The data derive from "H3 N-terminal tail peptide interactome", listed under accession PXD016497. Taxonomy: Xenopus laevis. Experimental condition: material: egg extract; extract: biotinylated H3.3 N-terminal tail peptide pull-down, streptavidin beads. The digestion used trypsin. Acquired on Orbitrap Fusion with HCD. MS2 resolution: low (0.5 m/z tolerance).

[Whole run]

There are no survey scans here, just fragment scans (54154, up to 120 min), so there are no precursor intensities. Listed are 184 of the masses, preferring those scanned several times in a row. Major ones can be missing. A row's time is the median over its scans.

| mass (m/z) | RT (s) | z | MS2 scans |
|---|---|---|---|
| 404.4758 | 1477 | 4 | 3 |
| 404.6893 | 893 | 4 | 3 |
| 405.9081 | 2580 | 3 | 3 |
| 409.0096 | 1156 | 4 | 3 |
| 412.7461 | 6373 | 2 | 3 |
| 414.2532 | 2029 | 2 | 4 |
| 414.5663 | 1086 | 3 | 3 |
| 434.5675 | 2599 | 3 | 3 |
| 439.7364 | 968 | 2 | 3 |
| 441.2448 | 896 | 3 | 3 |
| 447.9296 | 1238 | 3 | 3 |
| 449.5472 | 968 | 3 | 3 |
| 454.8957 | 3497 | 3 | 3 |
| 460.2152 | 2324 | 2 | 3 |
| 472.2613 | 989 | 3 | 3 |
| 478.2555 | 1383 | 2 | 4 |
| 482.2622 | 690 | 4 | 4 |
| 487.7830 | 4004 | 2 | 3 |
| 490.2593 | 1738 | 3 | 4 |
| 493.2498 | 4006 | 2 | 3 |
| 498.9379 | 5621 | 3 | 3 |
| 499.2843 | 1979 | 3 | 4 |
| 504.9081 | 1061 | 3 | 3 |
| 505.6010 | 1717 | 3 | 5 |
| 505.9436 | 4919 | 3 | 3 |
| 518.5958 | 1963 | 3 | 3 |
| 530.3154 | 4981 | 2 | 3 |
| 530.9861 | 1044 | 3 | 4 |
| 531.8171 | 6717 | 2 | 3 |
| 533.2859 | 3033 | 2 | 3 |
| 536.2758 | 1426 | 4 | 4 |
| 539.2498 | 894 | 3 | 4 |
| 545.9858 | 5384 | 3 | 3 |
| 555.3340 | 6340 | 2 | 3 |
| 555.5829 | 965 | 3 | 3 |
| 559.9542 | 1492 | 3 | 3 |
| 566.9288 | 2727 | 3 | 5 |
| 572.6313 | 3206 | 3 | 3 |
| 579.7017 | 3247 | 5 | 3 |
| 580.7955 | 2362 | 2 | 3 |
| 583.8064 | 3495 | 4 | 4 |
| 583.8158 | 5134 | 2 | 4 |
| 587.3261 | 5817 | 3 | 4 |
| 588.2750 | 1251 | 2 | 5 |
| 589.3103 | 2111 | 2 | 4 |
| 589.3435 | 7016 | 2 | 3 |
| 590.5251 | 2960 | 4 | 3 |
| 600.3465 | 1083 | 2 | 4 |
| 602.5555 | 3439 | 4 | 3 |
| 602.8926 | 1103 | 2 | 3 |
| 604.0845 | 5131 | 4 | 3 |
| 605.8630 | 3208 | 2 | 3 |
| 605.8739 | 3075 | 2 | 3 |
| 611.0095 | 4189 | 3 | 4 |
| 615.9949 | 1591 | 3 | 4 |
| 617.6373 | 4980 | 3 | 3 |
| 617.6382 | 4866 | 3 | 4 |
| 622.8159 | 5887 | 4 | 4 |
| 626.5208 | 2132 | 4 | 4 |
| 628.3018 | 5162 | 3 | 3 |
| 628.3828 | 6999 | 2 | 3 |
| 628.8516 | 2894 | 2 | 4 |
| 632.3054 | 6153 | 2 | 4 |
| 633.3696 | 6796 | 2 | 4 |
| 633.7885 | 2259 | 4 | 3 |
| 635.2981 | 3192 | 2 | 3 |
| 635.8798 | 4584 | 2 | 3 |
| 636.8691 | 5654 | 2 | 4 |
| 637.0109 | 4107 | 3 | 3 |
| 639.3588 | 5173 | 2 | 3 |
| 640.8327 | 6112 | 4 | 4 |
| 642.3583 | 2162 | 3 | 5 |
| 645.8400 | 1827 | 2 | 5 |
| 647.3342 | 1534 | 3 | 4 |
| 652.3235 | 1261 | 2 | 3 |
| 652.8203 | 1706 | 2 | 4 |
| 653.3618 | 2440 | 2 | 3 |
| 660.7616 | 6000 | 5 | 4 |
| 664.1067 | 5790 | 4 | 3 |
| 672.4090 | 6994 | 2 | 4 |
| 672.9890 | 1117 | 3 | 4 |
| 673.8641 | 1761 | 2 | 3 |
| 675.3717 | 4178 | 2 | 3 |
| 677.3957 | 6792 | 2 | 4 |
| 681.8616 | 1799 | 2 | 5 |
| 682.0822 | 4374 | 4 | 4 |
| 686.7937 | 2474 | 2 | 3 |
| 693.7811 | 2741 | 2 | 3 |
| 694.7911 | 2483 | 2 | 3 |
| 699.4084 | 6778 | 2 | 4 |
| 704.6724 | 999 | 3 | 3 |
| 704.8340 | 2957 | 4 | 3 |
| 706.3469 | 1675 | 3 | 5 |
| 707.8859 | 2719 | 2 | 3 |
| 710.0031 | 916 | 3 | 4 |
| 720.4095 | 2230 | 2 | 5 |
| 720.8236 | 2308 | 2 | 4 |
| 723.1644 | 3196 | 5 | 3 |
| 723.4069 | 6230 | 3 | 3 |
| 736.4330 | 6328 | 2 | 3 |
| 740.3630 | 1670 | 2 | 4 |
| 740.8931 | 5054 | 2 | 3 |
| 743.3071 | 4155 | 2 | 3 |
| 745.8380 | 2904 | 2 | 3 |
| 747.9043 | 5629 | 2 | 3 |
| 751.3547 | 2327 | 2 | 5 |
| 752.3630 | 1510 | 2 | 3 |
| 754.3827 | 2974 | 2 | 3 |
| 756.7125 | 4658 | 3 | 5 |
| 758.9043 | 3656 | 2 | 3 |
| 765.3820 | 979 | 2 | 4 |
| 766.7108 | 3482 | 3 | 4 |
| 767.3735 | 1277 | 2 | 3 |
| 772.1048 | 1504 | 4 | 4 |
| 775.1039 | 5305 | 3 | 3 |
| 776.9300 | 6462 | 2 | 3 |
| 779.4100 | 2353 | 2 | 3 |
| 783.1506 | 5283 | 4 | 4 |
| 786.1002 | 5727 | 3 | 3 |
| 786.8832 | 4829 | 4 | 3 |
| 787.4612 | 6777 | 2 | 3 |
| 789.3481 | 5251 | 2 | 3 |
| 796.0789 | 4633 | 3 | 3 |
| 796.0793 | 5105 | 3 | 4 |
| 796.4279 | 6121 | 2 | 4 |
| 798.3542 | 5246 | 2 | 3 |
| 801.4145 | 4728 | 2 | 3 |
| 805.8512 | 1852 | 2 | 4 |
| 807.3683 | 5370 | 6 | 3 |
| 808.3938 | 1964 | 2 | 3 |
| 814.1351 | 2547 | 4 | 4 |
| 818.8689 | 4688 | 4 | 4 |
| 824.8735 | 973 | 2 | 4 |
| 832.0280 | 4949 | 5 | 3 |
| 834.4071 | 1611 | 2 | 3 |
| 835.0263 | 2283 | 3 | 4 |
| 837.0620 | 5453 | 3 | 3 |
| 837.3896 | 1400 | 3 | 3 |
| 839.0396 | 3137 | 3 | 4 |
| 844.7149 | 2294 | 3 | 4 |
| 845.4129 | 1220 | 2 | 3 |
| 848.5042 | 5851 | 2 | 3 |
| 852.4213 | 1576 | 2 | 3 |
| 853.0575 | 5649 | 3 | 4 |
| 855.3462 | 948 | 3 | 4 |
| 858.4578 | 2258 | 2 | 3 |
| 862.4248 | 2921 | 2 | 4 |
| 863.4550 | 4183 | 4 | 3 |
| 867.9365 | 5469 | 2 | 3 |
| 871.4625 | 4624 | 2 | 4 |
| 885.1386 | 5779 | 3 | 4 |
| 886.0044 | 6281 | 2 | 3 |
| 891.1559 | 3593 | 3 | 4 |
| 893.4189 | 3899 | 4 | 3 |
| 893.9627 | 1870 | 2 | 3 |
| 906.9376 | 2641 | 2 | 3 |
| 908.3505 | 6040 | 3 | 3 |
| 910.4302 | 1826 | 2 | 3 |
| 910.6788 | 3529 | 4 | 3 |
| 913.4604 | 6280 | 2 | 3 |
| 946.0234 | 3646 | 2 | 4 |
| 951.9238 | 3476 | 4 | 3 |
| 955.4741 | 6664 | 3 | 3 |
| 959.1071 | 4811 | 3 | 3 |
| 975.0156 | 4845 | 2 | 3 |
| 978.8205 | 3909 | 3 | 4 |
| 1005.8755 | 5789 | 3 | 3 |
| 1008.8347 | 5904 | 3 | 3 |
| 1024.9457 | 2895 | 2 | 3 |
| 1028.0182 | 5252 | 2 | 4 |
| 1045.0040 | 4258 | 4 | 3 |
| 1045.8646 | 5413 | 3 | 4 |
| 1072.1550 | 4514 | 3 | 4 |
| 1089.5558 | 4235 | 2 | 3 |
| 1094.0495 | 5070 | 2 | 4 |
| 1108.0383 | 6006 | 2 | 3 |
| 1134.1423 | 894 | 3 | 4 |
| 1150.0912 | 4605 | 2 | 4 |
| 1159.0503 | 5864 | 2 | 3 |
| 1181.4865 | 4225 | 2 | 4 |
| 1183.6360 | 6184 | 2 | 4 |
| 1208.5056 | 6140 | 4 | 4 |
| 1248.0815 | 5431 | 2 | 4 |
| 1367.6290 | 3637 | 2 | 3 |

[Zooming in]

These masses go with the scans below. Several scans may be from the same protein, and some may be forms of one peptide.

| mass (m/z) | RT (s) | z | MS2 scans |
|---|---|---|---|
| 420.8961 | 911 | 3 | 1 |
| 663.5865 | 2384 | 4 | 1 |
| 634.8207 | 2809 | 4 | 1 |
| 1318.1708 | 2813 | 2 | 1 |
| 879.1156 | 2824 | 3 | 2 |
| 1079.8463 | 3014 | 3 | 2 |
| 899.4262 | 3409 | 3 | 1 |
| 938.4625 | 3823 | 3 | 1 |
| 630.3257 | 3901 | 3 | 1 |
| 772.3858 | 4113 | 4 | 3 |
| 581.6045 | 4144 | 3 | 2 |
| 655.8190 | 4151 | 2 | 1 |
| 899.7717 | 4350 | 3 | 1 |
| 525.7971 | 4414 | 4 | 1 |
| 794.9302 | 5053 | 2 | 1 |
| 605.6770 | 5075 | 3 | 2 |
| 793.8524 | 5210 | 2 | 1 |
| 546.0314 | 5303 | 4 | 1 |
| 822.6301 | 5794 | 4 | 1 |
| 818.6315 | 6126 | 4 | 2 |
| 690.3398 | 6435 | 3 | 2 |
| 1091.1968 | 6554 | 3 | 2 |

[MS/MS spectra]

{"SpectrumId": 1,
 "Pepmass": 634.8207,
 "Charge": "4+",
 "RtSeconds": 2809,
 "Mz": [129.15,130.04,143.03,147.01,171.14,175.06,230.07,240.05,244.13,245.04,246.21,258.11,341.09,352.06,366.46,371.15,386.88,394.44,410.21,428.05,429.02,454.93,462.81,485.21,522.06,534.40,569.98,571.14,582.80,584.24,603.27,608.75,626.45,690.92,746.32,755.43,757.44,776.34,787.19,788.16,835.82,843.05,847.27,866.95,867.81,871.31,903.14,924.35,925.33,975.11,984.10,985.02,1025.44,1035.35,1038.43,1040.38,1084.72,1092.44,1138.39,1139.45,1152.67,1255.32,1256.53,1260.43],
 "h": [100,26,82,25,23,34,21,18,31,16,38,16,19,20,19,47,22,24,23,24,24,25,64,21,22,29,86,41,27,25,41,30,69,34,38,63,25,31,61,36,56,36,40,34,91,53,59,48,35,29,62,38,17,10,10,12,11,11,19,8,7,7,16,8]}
Matched peaks:
175.06 → y_1 +R
246.21 → y_2 +A
522.06 → y_4 +FE
787.19 → y_7 +GHA
394.44 → y_7^2+
924.35 → y_8 +H
462.81 → y_8^2+
1138.39 → y_10 +TL
626.45 → y_11^2+ +I
690.92 → y_12^2+ +E
755.43 → y_13^2+ +E
984.10 → y_17^2+
1040.38 → y_18^2+ +I
143.03 → b_2 +AA
584.24 → b_16^3+
603.27 → b_17^3+ +G
975.11 → y_17-H2O^2+
788.16 → y_7 13C
925.33 → y_8 13C
1139.45 → y_10 13C
Candidate: AAGEKIPMTQEEITLHGHAFEAR 0.99

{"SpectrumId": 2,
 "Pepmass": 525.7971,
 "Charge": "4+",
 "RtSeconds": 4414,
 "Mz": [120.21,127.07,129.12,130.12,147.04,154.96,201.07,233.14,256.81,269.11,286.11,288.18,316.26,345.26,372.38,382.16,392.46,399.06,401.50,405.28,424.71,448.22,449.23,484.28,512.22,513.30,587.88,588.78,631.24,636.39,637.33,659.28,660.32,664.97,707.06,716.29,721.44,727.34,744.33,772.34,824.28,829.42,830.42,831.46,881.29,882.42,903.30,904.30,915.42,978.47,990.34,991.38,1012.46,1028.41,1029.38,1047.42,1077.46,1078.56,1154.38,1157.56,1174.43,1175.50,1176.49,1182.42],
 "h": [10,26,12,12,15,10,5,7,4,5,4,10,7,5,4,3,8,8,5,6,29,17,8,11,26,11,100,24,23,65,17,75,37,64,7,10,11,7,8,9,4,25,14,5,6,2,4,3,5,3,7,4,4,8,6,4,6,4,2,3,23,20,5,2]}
Matched peaks:
147.04 → y_1 +K
448.22 → y_4 +MGI
903.30 → y_8
990.34 → y_9 +S
1077.46 → y_10 +S
1174.43 → y_11 +P
587.88 → y_11^2+
392.46 → y_11^3+
636.39 → y_12^2+ +P
424.71 → y_12^3+
664.97 → y_13^2+ +G
721.44 → y_14^2+ +I
286.11 → b_2 +ER
399.06 → b_3 +I
256.81 → b_4^2+ +I
659.28 → b_5 +F
772.34 → b_6 +I
829.42 → b_7 +G
129.12 → y_1-H2O
1157.56 → y_11-NH3
269.11 → b_2-NH3
382.16 → b_3-NH3
484.28 → a_4
631.24 → a_5
744.33 → a_6
512.22 → b_4 or b_9^2+
660.32 → b_5 13C
830.42 → b_7 13C
991.38 → y_9 13C
1078.56 → y_10 13C
1175.50 → y_11 13C
Candidate: ERIIFIGPPSSAIRDMGIK 0.99

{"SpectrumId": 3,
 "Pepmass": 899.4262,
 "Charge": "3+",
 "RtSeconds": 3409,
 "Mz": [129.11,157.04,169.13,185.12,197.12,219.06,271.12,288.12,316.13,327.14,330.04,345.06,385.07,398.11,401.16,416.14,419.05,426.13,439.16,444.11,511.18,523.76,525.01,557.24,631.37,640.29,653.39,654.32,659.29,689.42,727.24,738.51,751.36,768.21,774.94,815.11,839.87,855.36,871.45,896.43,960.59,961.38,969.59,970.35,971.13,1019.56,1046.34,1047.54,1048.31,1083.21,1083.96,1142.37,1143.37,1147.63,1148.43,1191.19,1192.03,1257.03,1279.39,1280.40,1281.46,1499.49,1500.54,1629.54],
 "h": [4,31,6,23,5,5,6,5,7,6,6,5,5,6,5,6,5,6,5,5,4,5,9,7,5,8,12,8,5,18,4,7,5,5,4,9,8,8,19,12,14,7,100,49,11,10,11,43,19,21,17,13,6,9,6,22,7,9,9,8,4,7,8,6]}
Matched peaks:
525.01 → y_4
640.29 → y_5 +D
727.24 → y_6 +S
855.36 → y_7 +Q
1142.37 → y_10 +GDD
1279.39 → y_11 +H
1499.49 → y_13 +GY
815.11 → y_14^2+ +E
871.45 → y_15^2+ +I
969.59 → y_17^2+ +PV
1047.54 → y_19^2+ +GV
1083.21 → y_20^2+ +A
1147.63 → y_21^2+ +E
1191.19 → y_22^2+ +S
1257.03 → y_23^2+ +M
185.12 → b_2 +AI
316.13 → b_3 +M
129.11 → y_1-H2O
960.59 → y_17-H2O^2+
385.07 → b_4-H2O
157.04 → a_2
288.12 → a_3
1143.37 → y_10 13C
1280.40 → y_11 13C
1500.54 → y_13 13C
Candidate: AIMSEAGVPVIEGYHGDDQSDQHLK 0.99

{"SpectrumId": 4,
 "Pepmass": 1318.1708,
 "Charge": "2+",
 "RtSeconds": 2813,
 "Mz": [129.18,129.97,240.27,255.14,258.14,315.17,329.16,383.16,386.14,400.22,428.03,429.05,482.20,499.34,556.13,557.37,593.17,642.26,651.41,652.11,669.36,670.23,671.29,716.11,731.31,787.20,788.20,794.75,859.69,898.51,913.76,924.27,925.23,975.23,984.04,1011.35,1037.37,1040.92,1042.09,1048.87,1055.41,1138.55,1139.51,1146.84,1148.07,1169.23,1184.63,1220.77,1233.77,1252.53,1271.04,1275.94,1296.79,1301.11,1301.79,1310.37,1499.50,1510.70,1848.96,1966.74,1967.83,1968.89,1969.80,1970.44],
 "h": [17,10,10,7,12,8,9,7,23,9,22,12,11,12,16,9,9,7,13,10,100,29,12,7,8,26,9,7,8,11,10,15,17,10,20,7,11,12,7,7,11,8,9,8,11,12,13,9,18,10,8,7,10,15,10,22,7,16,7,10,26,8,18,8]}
Relative to scan 1, the neutral mass is about 99.07 Da heavier. Shared peaks include scan 1's y_7, y_8, y_10 and y_17^2+.
Matched peaks:
593.17 → y_5
787.20 → y_7 +GH
924.27 → y_8 +H
1037.37 → y_9 +L
1138.55 → y_10 +T
1966.74 → y_17
984.04 → y_17^2+
1169.23 → y_20^2+ +EKI
428.03 → b_5
556.13 → b_6 +K
669.36 → b_7 +I
1848.96 → b_17
652.11 → b_7-NH3
670.23 → b_7 13C
788.20 → y_7 13C
Candidate: VAAGEKIPMTQEEITLHGHAFEAR 0.90

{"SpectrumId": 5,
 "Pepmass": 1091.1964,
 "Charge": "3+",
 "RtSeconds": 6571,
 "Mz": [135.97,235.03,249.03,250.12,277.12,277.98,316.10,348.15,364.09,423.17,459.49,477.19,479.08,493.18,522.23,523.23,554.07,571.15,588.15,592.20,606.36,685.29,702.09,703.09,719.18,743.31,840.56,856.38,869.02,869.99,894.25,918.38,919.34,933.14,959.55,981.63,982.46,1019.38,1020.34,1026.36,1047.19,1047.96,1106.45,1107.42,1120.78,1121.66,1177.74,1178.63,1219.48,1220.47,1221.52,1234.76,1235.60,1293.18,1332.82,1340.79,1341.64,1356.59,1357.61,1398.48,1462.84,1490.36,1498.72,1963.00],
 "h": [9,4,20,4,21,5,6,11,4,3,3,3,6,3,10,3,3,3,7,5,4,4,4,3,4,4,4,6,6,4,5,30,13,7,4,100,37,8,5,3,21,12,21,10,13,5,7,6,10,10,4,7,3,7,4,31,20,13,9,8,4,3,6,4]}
Matched peaks:
423.17 → y_3 +FTR
522.23 → y_4 +V
918.38 → y_8
1019.38 → y_9 +T
1106.45 → y_10 +S
1219.48 → y_11 +L
1356.59 → y_12 +H
840.56 → y_15^2+ +PLL
869.02 → y_16^2+ +G
933.14 → y_18^2+ +GA
981.63 → y_19^2+ +P
1047.19 → y_20^2+ +M
1120.78 → y_21^2+ +F
1234.76 → y_23^2+ +NN
1340.79 → y_25^2+ +PD
1462.84 → y_27^2+ +ED
277.12 → b_2 +IY
348.15 → b_3 +A
477.19 → b_4 +E
592.20 → b_5 +D
249.03 → a_2
135.97 → Imm-Y
523.23 → y_4 13C
919.34 → y_8 13C
1020.34 → y_9 13C
1107.42 → y_10 13C
1220.47 → y_11 13C
1357.61 → y_12 13C
Candidate: IYAEDPDNNFMPGAGPLLHLSTPPSDVFTR 0.99

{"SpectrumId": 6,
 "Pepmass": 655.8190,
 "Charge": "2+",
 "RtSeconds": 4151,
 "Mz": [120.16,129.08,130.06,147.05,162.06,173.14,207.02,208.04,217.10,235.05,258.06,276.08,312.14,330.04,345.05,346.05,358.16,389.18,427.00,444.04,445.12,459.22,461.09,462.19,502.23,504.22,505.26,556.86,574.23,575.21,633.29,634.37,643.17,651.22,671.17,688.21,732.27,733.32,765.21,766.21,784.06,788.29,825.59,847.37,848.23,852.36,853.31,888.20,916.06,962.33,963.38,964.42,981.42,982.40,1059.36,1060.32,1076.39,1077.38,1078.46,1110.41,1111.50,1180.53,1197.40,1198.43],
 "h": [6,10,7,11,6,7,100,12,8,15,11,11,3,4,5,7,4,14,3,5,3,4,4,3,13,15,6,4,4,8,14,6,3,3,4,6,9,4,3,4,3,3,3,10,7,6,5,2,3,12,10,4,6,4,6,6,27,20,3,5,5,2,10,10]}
Matched peaks:
147.05 → y_1 +K
276.08 → y_2 +E
389.18 → y_3 +I
502.23 → y_4 +L
633.29 → y_5 +M
732.27 → y_6 +V
847.37 → y_7 +D
962.33 → y_8 +D
1076.39 → y_9 +N
235.05 → b_2 +SF
129.08 → y_1-H2O
258.06 → y_2-H2O
1059.36 → y_9-NH3
217.10 → b_2-H2O
207.02 → a_2
634.37 → y_5 13C
733.32 → y_6 13C
1077.38 → y_9 13C
Candidate: SFNDDVMLIEK 0.99

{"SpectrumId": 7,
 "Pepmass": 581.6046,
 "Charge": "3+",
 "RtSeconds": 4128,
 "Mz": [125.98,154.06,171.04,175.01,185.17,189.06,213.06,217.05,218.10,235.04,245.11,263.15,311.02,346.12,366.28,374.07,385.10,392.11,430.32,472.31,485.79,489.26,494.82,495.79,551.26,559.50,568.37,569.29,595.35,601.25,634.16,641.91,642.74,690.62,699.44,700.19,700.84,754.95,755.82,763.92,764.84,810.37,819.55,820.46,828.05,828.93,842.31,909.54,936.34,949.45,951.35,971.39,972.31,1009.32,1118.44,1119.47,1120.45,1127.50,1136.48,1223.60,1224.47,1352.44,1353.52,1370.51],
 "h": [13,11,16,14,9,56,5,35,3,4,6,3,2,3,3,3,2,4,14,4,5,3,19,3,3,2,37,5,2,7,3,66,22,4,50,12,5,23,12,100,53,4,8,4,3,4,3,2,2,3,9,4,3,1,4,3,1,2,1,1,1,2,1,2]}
Matched peaks:
175.01 → y_1 +R
489.26 → y_4 +SAR
245.11 → y_4^2+
366.28 → y_6^2+ +LE
430.32 → y_7^2+ +Q
494.82 → y_8^2+ +E
568.37 → y_9^2+ +F
641.91 → y_10^2+ +F
699.44 → y_11^2+ +D
763.92 → y_12^2+ +E
217.05 → b_2 +SE
346.12 → b_3 +E
385.10 → y_3-NH3
601.25 → y_5-NH3
971.39 → y_8-NH3
485.79 → y_8-H2O^2+
1118.44 → y_9-NH3
189.06 → a_2
754.95 → y_12-H2O^2+ or b_6
972.31 → y_8-NH3 13C
1119.47 → y_9-NH3 13C
Candidate: SEEDFFEQLESARR 0.99

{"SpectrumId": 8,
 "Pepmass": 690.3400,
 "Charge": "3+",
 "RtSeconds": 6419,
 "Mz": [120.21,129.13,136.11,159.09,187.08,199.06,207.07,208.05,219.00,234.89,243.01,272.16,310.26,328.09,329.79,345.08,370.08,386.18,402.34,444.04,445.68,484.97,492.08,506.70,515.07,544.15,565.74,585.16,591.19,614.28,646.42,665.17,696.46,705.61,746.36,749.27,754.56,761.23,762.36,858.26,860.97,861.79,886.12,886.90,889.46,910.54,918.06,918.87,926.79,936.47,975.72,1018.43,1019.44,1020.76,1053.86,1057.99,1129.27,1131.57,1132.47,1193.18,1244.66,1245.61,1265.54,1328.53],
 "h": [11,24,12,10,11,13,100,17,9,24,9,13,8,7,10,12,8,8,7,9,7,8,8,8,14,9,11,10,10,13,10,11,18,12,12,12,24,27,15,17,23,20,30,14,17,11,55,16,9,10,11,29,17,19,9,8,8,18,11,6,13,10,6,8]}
Matched peaks:
272.16 → y_2 +PR
386.18 → y_3 +N
515.07 → y_4 +E
614.28 → y_5 +V
761.23 → y_6 +F
889.46 → y_7 +K
445.68 → y_7^2+
1018.43 → y_8 +E
1131.57 → y_9 +I
1244.66 → y_10 +L
696.46 → y_11^2+ +M(ox)
746.36 → y_12^2+ +V
860.97 → y_14^2+ +DD
918.06 → y_15^2+ +N
591.19 → b_10^2+
207.07 → a_2
762.36 → y_6 13C
1019.44 → y_8 13C
1132.47 → y_9 13C
1245.61 → y_10 13C
Candidate: SFNDDVM(ox)LIEKFVENPR 0.99

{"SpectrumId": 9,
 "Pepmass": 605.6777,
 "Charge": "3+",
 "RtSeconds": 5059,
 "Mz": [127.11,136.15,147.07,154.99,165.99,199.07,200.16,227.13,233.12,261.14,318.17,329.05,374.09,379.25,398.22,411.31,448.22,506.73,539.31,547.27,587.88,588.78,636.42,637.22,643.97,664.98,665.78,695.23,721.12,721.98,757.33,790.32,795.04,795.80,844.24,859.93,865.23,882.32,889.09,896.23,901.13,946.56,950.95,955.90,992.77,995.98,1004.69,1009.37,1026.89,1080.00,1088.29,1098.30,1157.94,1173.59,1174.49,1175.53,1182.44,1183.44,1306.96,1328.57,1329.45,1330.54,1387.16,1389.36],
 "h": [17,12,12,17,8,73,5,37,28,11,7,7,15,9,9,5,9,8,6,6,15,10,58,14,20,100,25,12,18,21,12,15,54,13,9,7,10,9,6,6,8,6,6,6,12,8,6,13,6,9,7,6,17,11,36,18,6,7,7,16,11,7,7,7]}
Compared with scan 2, this peptide measures about 285.15 Da lighter. The peaks in common include scan 2's y_1, y_4, y_11, y_11^2+, y_12^2+, y_13^2+ and y_14^2+. Moved by the same mass: that scan's b_5 to 374.09 (b_3 here).
Matched peaks:
147.07 → y_1 +K
448.22 → y_4 +MGI
539.31 → y_10^2+
1174.49 → y_11 +P
587.88 → y_11^2+
636.42 → y_12^2+ +P
1328.57 → y_13 +G
664.98 → y_13^2+
721.12 → y_14^2+ +I
795.04 → y_15^2+ +F
227.13 → b_2 +II
374.09 → b_3 +F
199.07 → a_2
1175.53 → y_11 13C
1329.45 → y_13 13C
Candidate: IIFIGPPSSAIRDMGIK 0.99

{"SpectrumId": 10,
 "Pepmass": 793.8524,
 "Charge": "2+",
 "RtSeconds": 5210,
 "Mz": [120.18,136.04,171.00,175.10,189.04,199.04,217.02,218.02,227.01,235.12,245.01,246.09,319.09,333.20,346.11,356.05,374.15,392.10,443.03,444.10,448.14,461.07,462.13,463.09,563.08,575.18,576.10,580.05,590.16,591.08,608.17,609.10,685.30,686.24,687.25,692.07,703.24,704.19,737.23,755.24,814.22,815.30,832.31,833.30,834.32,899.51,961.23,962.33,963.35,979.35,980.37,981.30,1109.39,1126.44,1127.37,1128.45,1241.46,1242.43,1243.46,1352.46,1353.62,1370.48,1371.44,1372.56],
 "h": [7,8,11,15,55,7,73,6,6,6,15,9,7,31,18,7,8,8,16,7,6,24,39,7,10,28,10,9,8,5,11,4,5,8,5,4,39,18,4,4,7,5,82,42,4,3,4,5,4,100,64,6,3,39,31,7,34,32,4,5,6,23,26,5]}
Relative to scan 7, the neutral mass is about 156.10 Da lighter. Recurring here: scan 7's b_2, b_3 and y_1. Shifted by that mass: that scan's y_4 to 333.20 (y_3 here).
Matched peaks:
175.10 → y_1 +R
246.09 → y_2 +A
333.20 → y_3 +S
462.13 → y_4 +E
575.18 → y_5 +L
703.24 → y_6 +Q
832.31 → y_7 +E
979.35 → y_8 +F
1126.44 → y_9 +F
1241.46 → y_10 +D
1370.48 → y_11 +E
217.02 → b_2 +SE
346.11 → b_3 +E
461.07 → b_4 +D
608.17 → b_5 +F
755.24 → b_6 +F
685.30 → y_6-H2O
686.24 → y_6-NH3
814.22 → y_7-H2O
962.33 → y_8-NH3
1109.39 → y_9-NH3
1352.46 → y_11-H2O
199.04 → b_2-H2O
443.03 → b_4-H2O
590.16 → b_5-H2O
737.23 → b_6-H2O
189.04 → a_2
580.05 → a_5
463.09 → y_4 13C
576.10 → y_5 13C
609.10 → b_5 13C
704.19 → y_6 13C
833.30 → y_7 13C
980.37 → y_8 13C
1127.37 → y_9 13C
1242.43 → y_10 13C
Candidate: SEEDFFEQLESAR 0.99

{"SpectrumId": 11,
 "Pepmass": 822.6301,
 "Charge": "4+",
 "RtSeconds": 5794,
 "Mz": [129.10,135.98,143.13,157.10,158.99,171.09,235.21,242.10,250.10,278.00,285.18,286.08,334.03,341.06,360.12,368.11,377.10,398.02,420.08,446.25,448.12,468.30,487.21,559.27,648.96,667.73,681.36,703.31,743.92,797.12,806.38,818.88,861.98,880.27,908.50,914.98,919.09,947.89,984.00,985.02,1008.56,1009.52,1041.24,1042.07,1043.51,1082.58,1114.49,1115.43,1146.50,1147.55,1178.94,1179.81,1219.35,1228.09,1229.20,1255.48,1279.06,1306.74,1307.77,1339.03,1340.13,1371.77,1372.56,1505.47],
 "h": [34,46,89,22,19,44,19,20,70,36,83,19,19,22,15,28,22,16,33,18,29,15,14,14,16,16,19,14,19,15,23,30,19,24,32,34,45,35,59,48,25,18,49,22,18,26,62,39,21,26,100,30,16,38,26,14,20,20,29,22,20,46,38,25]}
Matched peaks:
797.12 → y_6
1505.47 → y_11
984.00 → y_15^2+
1114.49 → y_17^2+ +FI
1178.94 → y_18^2+ +E
1228.09 → y_19^2+ +V
1279.06 → y_20^2+ +T
947.89 → y_24^3+
171.09 → b_2 +AV
285.18 → b_3 +N
448.12 → b_4 +Y
157.10 → y_1-H2O
1043.51 → b_11-H2O
1008.56 → b_19-H2O^2+
143.13 → a_2
135.98 → Imm-Y
Candidate: AVNYVGAGTVEFIMDSKHNFYFMEM(ox)NTR 0.55 or AVNYVGAGTVEFIMDSKHNFYFM(ox)EMNTR 0.30

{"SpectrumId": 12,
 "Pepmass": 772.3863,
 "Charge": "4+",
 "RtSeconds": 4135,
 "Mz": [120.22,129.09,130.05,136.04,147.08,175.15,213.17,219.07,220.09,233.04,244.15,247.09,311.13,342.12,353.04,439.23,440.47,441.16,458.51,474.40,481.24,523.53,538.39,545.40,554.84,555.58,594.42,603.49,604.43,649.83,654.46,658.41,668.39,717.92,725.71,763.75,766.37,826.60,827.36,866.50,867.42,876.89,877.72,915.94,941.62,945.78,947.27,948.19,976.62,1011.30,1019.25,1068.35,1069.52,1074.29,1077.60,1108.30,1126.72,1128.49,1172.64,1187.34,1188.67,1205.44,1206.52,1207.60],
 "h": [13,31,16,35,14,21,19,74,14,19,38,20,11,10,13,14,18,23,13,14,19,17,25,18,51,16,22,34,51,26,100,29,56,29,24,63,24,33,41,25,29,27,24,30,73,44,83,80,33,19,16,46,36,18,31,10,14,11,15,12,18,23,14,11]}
Matched peaks:
175.15 → y_1 +R
826.60 → y_6
1011.30 → y_8 +NA
1068.35 → y_9 +G
1205.44 → y_10 +H
603.49 → y_10^2+
827.36 → y_14^2+
876.89 → y_15^2+ +V
1172.64 → y_20^2+
866.50 → y_22^3+ +PR
247.09 → b_2 +FV
554.84 → b_9^2+
604.43 → b_10^2+ +V
668.39 → b_11^2+ +Q
717.92 → b_12^2+ +V
941.62 → b_16^2+
1188.67 → y_10-NH3
219.07 → a_2
136.04 → Imm-Y
1069.52 → y_9 13C
1206.52 → y_10 13C
Candidate: FVENPRHVEVQVFGDQHGNAVYLFER 0.99

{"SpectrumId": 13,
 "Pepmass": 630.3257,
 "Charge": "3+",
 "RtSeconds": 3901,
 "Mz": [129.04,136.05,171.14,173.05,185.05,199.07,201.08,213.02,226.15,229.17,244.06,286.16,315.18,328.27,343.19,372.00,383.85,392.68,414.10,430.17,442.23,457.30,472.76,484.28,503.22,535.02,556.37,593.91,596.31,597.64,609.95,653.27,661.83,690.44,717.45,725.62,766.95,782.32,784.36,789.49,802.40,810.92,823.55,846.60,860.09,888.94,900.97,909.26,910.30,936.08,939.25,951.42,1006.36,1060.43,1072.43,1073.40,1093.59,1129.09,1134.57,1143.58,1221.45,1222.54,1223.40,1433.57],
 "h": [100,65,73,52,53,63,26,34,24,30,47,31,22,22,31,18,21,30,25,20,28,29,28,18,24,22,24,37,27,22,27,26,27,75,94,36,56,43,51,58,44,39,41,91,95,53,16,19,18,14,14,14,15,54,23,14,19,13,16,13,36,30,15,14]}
Matched peaks: no ion series assigned
Candidate: unidentified

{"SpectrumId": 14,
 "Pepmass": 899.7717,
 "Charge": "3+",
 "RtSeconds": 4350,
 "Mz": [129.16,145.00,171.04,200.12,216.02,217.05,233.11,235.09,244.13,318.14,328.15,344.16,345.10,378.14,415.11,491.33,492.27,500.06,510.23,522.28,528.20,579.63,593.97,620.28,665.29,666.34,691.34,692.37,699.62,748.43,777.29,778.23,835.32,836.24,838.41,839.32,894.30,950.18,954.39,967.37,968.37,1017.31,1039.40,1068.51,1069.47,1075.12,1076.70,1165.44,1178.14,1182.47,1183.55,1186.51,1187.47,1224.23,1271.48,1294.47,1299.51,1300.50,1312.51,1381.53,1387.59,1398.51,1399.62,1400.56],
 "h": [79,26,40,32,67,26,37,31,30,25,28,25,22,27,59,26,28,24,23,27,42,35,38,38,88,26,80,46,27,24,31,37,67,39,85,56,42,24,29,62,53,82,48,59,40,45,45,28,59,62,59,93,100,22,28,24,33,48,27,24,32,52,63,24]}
Matched peaks:
378.14 → y_3 +CKK
491.33 → y_4 +L
620.28 → y_5 +E
691.34 → y_6 +A
838.41 → y_7 +F
967.37 → y_8 +E
1068.51 → y_9 +T
1182.47 → y_10 +N
1398.51 → y_12 +SE
699.62 → y_12^2+
1017.31 → y_18^2+
145.00 → b_2 +SG
216.02 → b_3 +A
344.16 → b_4 +Q
415.11 → b_5 +A
528.20 → b_6 +I
665.29 → b_7 +H
1186.51 → b_12
593.97 → b_12^2+
1299.51 → b_13 +L
1165.44 → y_10-NH3
1294.47 → y_11-NH3
1381.53 → y_12-NH3
510.23 → b_6-H2O
954.39 → a_10
1039.40 → b_11 or b_20^2+
666.34 → b_7 13C
692.37 → y_6 13C
839.32 → y_7 13C
1069.47 → y_9 13C
Candidate: SGAQAIHPGYGFLSENTEFAELCKK 0.99

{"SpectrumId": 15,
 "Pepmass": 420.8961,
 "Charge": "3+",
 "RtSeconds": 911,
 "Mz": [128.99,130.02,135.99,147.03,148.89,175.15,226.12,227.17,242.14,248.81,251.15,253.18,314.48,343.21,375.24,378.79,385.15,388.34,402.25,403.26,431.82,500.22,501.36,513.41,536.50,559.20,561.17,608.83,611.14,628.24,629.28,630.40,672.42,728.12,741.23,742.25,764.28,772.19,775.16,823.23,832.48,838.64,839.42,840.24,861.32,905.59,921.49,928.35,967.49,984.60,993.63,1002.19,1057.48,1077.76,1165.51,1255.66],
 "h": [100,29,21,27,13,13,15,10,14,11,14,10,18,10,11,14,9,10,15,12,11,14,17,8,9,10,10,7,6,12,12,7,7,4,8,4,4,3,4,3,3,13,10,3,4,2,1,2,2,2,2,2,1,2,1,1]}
Matched peaks: no ion series assigned
Candidate: no reliable match

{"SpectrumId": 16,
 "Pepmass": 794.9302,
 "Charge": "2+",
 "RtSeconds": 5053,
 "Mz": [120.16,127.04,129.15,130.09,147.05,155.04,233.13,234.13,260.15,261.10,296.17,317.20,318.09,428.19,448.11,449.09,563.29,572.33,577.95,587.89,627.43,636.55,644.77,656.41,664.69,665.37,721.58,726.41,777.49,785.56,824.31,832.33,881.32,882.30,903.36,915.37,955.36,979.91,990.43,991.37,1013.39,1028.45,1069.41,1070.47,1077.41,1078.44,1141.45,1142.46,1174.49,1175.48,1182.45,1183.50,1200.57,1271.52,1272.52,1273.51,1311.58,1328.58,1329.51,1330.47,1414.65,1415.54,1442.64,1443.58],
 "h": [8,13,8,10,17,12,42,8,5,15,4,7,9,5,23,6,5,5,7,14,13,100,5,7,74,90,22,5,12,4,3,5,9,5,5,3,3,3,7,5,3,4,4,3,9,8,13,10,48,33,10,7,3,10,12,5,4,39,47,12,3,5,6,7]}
Compared with scan 9, the neutral mass is about 226.17 Da lighter. Recurring here: that scan's y_1, y_4, y_11, y_11^2+, y_13 and y_13^2+.
Matched peaks:
147.05 → y_1 +K
260.15 → y_2 +I
317.20 → y_3 +G
448.11 → y_4 +M
563.29 → y_5 +D
832.33 → y_7 +IR
903.36 → y_8 +A
990.43 → y_9 +S
1077.41 → y_10 +S
1174.49 → y_11 +P
587.89 → y_11^2+
1271.52 → y_12 +P
1328.58 → y_13 +G
664.69 → y_13^2+
261.10 → b_2 +FI
318.09 → b_3 +G
1141.45 → b_11
1272.52 → b_12 +M
1329.51 → b_13 +G
1442.64 → b_14 +I
627.43 → y_12-H2O^2+
233.13 → a_2
1414.65 → a_14
636.55 → y_12^2+ or b_12^2+
721.58 → y_14^2+ or b_14^2+
449.09 → y_4 13C
991.37 → y_9 13C
1078.44 → y_10 13C
1142.46 → b_11 13C
1175.48 → y_11 13C
1273.51 → b_12 13C
1330.47 → b_13 13C
1443.58 → b_14 13C
Candidate: FIGPPSSAIRDMGIK 0.99

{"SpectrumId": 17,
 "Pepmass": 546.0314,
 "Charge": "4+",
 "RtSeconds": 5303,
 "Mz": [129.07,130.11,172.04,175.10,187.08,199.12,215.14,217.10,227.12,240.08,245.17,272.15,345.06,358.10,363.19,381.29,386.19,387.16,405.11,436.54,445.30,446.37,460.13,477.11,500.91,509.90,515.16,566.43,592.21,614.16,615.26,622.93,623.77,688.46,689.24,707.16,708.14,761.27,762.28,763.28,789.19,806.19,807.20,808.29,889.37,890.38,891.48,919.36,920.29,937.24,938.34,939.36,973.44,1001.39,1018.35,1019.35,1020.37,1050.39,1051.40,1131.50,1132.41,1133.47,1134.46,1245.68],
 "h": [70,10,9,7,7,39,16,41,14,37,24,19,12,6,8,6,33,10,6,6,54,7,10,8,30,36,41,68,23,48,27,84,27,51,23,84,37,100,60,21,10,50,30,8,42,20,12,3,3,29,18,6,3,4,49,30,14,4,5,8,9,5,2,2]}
Compared with scan 8, this peptide measures about 112.10 Da heavier. Recurring here: that scan's y_3, y_4, y_5, y_6, y_7, y_7^2+, y_8 and y_9.
Matched peaks:
175.10 → y_1 +R
272.15 → y_2 +P
386.19 → y_3 +N
515.16 → y_4 +E
614.16 → y_5 +V
761.27 → y_6 +F
381.29 → y_6^2+
889.37 → y_7 +K
445.30 → y_7^2+
1018.35 → y_8 +E
509.90 → y_8^2+
1131.50 → y_9 +I
566.43 → y_9^2+
622.93 → y_10^2+ +L
688.46 → y_11^2+ +M
363.19 → b_3 +KSF
477.11 → b_4 +N
592.21 → b_5 +D
707.16 → b_6 +D
806.19 → b_7 +V
937.24 → b_8 +M
1050.39 → b_9 +L
1001.39 → y_8-NH3
345.06 → b_3-H2O
460.13 → b_4-NH3
789.19 → b_7-NH3
919.36 → b_8-H2O
920.29 → b_8-NH3
387.16 → y_3 13C
708.14 → b_6 13C
762.28 → y_6 13C
807.20 → b_7 13C
890.38 → y_7 13C
938.34 → b_8 13C
1019.35 → y_8 13C
Candidate: KSFNDDVMLIEKFVENPR 0.99

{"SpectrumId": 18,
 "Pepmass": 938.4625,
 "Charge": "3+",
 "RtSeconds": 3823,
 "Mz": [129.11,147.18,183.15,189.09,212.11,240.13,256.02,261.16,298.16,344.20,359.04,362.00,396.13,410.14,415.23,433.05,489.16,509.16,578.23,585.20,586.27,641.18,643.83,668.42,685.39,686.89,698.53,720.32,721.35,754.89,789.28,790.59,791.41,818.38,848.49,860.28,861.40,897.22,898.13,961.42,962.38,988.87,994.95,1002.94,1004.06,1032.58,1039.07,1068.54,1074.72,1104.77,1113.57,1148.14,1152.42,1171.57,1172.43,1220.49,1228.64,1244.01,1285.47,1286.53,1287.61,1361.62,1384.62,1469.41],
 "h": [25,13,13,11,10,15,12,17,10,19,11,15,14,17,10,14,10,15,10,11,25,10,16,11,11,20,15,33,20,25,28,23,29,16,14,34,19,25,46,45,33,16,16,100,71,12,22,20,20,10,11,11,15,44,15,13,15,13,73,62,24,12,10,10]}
Matched peaks:
789.28 → y_7
860.28 → y_8 +A
961.42 → y_9 +T
1074.72 → y_10 +I
1171.57 → y_11 +P
586.27 → y_11^2+
1228.64 → y_12 +G
1285.47 → y_13 +G
1384.62 → y_14 +V
897.22 → y_18^2+
1002.94 → y_21^2+ +PGG
189.09 → b_2 +ST
1113.57 → b_24^2+
359.04 → b_4-H2O
720.32 → b_7-H2O
791.41 → y_16-H2O^2+ or b_8-H2O
721.35 → b_7-H2O 13C
861.40 → y_8 13C
962.38 → y_9 13C
1172.43 → y_11 13C
1286.53 → y_13 13C
Candidate: STSTPYTAPGGPPTNVGGPITANSEQVGR 0.90

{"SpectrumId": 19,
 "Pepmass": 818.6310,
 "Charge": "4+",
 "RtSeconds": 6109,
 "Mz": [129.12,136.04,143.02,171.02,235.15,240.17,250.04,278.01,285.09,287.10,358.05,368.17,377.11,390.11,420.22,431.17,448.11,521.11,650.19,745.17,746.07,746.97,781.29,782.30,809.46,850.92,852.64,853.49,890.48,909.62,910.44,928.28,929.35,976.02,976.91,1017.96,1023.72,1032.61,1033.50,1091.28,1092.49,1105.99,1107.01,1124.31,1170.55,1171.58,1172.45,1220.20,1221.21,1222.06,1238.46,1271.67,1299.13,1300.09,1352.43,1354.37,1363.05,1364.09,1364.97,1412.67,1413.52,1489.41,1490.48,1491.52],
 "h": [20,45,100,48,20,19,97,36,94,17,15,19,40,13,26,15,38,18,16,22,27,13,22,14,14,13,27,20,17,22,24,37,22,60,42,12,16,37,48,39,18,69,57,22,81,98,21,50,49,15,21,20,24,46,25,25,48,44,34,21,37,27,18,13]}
Matched peaks:
390.11 → y_3 +NTR
521.11 → y_4 +M
650.19 → y_5 +E
781.29 → y_6 +M
928.28 → y_7 +F
1091.28 → y_8 +Y
1238.46 → y_9 +F
1352.43 → y_10 +N
745.17 → y_11^2+ +H
809.46 → y_12^2+ +K
910.44 → y_14^2+ +DS
976.02 → y_15^2+ +M
1032.61 → y_16^2+ +I
1105.99 → y_17^2+ +F
1170.55 → y_18^2+ +E
1220.20 → y_19^2+ +V
1299.13 → y_21^2+ +GT
1363.05 → y_23^2+ +GA
1412.67 → y_24^2+ +V
171.02 → b_2 +AV
285.09 → b_3 +N
448.11 → b_4 +Y
1017.96 → b_19^2+
431.17 → b_4-NH3
143.02 → a_2
136.04 → Imm-Y
782.30 → y_6 13C
929.35 → y_7 13C
Candidate: AVNYVGAGTVEFIMDSKHNFYFMEMNTR 0.99

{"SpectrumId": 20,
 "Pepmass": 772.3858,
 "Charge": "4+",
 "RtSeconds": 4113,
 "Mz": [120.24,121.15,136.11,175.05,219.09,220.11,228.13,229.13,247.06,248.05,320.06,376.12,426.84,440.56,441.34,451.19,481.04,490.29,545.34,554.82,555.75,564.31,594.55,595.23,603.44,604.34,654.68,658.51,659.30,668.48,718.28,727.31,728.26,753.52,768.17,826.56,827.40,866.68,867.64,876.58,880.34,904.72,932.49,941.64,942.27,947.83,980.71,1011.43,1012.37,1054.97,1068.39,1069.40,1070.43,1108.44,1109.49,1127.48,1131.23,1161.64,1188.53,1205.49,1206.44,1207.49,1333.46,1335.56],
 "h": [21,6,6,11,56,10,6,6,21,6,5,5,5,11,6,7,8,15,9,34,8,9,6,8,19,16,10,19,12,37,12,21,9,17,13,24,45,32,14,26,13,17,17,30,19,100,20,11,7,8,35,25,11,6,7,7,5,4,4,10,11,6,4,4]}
The same precursor as scan 12 and at about the same time. The peaks in common include scan 12's y_1, y_6, y_8, y_9, y_10, y_10^2+, y_15^2+ and y_22^3+.
Matched peaks:
175.05 → y_1 +R
451.19 → y_3 +FE
564.31 → y_4 +L
727.31 → y_5 +Y
826.56 → y_6 +V
1011.43 → y_8 +NA
1068.39 → y_9 +G
1205.49 → y_10 +H
603.44 → y_10^2+
1333.46 → y_11 +Q
753.52 → y_13^2+ +GD
876.58 → y_15^2+ +VF
1054.97 → y_18^2+ +EVQ
866.68 → y_22^3+
904.72 → y_23^3+ +N
947.83 → y_24^3+ +E
980.71 → y_25^3+ +V
247.06 → b_2 +FV
376.12 → b_3 +E
880.34 → b_7
1108.44 → b_9 +VE
554.82 → b_9^2+
1335.56 → b_11 +VQ
668.48 → b_11^2+
718.28 → b_12^2+ +V
941.64 → b_16^2+
1131.23 → b_20^2+
1188.53 → y_10-NH3
932.49 → b_16-H2O^2+
219.09 → a_2
490.29 → b_4 or b_8^2+
768.17 → precursor-H2O^4+
136.11 → Imm-Y
728.26 → y_5 13C
1012.37 → y_8 13C
1069.40 → y_9 13C
Candidate: FVENPRHVEVQVFGDQHGNAVYLFER 0.99

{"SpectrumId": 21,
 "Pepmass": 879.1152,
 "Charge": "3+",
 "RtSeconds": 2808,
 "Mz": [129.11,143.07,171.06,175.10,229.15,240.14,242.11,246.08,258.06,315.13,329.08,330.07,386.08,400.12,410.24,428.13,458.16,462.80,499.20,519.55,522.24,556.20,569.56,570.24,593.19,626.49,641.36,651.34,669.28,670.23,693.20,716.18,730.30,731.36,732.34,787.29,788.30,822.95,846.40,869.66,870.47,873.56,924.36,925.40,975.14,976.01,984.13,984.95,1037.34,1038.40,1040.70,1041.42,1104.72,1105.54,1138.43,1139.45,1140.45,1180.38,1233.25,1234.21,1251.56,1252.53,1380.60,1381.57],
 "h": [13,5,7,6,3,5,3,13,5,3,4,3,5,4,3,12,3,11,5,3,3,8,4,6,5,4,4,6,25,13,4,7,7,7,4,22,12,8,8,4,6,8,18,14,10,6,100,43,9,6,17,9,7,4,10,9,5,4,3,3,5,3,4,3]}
Same neutral mass as scan 4, at another charge and at about the same time. Shared peaks include that scan's b_6, b_7, y_5, y_7, y_8, y_9, y_10 and y_17^2+.
Matched peaks:
175.10 → y_1 +R
246.08 → y_2 +A
522.24 → y_4 +FE
593.19 → y_5 +A
730.30 → y_6 +H
787.29 → y_7 +G
924.36 → y_8 +H
462.80 → y_8^2+
1037.34 → y_9 +L
1138.43 → y_10 +T
1251.56 → y_11 +I
1380.60 → y_12 +E
984.13 → y_17^2+
1040.70 → y_18^2+ +I
1104.72 → y_19^2+ +K
1233.25 → y_22^2+ +AGE
171.06 → b_2 +VA
242.11 → b_3 +A
428.13 → b_5 +GE
556.20 → b_6 +K
669.28 → b_7 +I
975.14 → y_17-H2O^2+
651.34 → b_7-H2O
143.07 → a_2
400.12 → a_5
641.36 → a_7
670.23 → b_7 13C
788.30 → y_7 13C
1038.40 → y_9 13C
1139.45 → y_10 13C
1252.53 → y_11 13C
1381.57 → y_12 13C
Candidate: VAAGEKIPMTQEEITLHGHAFEAR 0.99

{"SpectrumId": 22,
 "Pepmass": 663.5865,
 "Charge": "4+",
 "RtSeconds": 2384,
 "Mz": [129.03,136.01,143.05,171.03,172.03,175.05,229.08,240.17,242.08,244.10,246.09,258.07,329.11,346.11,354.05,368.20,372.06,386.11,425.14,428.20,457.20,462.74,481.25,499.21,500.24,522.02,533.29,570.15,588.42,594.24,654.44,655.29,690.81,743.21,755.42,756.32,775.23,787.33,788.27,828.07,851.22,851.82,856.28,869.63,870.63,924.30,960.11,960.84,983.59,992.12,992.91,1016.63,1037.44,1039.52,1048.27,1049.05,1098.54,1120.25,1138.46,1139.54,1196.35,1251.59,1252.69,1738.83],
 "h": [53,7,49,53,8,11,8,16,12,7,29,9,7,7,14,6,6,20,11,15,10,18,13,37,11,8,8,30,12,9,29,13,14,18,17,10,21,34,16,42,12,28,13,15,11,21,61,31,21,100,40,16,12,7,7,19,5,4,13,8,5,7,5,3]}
Compared with scan 4, the neutral mass is about 15.99 Da heavier. Recurring here: scan 4's b_5, y_7, y_8, y_9 and y_10. Shifted by that mass, divided by the ion's charge: scan 4's y_17^2+ to 992.12.
Matched peaks:
175.05 → y_1 +R
246.09 → y_2 +A
522.02 → y_4 +FE
787.33 → y_7 +GHA
924.30 → y_8 +H
462.74 → y_8^2+
1037.44 → y_9 +L
1138.46 → y_10 +T
1251.59 → y_11 +I
690.81 → y_12^2+ +E
755.42 → y_13^2+ +E
1738.83 → y_15 +TQ
869.63 → y_15^2+
992.12 → y_17^2+ +PM(ox)
1048.27 → y_18^2+ +I
828.07 → y_22^3+
171.03 → b_2 +VA
242.08 → b_3 +A
428.20 → b_5 +GE
457.20 → b_9^2+
229.08 → y_2-NH3
1039.52 → y_18-H2O^2+
143.05 → a_2
788.27 → y_7 13C
1139.54 → y_10 13C
1252.69 → y_11 13C
Candidate: VAAGEKIPM(ox)TQEEITLHGHAFEAR 0.99

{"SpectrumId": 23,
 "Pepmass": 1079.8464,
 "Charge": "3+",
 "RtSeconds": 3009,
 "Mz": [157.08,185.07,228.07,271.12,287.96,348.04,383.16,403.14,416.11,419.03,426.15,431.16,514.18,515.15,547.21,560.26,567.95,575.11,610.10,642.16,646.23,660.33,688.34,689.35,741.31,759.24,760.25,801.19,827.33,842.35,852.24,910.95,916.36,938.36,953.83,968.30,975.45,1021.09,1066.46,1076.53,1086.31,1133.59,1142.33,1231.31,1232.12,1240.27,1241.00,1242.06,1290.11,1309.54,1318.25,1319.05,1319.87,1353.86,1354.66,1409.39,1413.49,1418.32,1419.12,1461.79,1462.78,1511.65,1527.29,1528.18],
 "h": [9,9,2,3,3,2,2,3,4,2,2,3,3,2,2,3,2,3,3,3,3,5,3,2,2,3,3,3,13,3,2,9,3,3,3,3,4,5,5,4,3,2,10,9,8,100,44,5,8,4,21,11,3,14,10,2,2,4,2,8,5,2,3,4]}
Against scan 3, the neutral mass is about 541.26 Da heavier. The peaks in common include that scan's b_2. Moved by the same mass, divided by the ion's charge: that scan's y_4 to 1066.46 (y_9 here), y_15^2+ to 1142.33 (y_20^2+ here), y_17^2+ to 1240.27 (y_22^2+ here), y_19^2+ to 1318.25 (y_24^2+ here), y_20^2+ to 1353.86 (y_25^2+ here).
Matched peaks:
431.16 → y_4
560.26 → y_5 +E
688.34 → y_6 +K
938.36 → y_8 +HL
1066.46 → y_9 +Q
1511.65 → y_13
842.35 → y_15^2+ +GD
910.95 → y_16^2+ +H
1021.09 → y_18^2+ +GY
1142.33 → y_20^2+ +IE
1240.27 → y_22^2+ +PV
827.33 → y_22^3+
1318.25 → y_24^2+ +GV
1353.86 → y_25^2+ +A
1418.32 → y_26^2+ +E
1461.79 → y_27^2+ +S
1527.29 → y_28^2+ +M
185.07 → b_2 +AI
403.14 → b_4 +MS
660.33 → b_7 +EAG
759.24 → b_8 +V
1231.31 → y_22-H2O^2+
514.18 → b_5-H2O
642.16 → b_7-H2O
741.31 → b_8-H2O
157.08 → a_2 or y_1-H2O
Candidate: AIMSEAGVPVIEGYHGDDQSDQHLKEQAGR 0.99

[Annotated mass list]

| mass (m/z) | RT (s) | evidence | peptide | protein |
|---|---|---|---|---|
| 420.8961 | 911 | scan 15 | unknown | - |
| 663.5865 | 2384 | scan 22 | VAAGEKIPM(ox)TQEEITLHGHAFEAR | mccc1.S |
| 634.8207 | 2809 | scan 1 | AAGEKIPMTQEEITLHGHAFEAR | mccc1.S |
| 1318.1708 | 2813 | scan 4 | VAAGEKIPMTQEEITLHGHAFEAR | mccc1.S |
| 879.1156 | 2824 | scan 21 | VAAGEKIPMTQEEITLHGHAFEAR | mccc1.S |
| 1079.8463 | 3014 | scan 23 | AIMSEAGVPVIEGYHGDDQSDQHLKEQAGR | mccc1.S |
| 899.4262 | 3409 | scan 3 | AIMSEAGVPVIEGYHGDDQSDQHLK | mccc1.S |
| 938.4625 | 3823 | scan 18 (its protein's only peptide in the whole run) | STSTPYTAPGGPPTNVGGPITANSEQVGR | tom1l2.S (rests on one peptide) |
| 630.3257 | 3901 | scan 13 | unknown | - |
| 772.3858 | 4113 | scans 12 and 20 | FVENPRHVEVQVFGDQHGNAVYLFER | mccc1.S |
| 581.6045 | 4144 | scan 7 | SEEDFFEQLESARR | mccc1.S |
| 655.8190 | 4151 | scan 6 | SFNDDVMLIEK | mccc1.S |
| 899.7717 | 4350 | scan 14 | SGAQAIHPGYGFLSENTEFAELCKK | mccc1.S |
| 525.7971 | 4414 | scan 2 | ERIIFIGPPSSAIRDMGIK | mccc1.S |
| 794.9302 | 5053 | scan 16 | FIGPPSSAIRDMGIK | mccc1.S |
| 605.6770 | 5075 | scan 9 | IIFIGPPSSAIRDMGIK | mccc1.S |
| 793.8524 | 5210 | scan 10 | SEEDFFEQLESAR | mccc1.S |
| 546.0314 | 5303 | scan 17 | KSFNDDVMLIEKFVENPR | mccc1.S |
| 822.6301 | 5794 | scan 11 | AVNYVGAGTVEFIMDSKHNFYFMEM(ox)NTR (site uncertain) | mccc1.S |
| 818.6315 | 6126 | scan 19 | AVNYVGAGTVEFIMDSKHNFYFMEMNTR | mccc1.S |
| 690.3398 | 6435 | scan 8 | SFNDDVM(ox)LIEKFVENPR | mccc1.S |
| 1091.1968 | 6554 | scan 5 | IYAEDPDNNFMPGAGPLLHLSTPPSDVFTR | mccc1.S |

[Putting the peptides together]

- Scans 1, 2, 3, 4, 5, 6, 7, 8, 9, 10, 11, 12, 14, 16, 17, 19, 20, 21, 22 and 23: 16 peptides of Methylcrotonoyl-CoA carboxylase subunit alpha, mitochondrial (mccc1.S, Q6GMB7). These scans cover residues 114-157, 162-191, 214-227, 231-268, 306-333 and 356-409 of its 716 residues.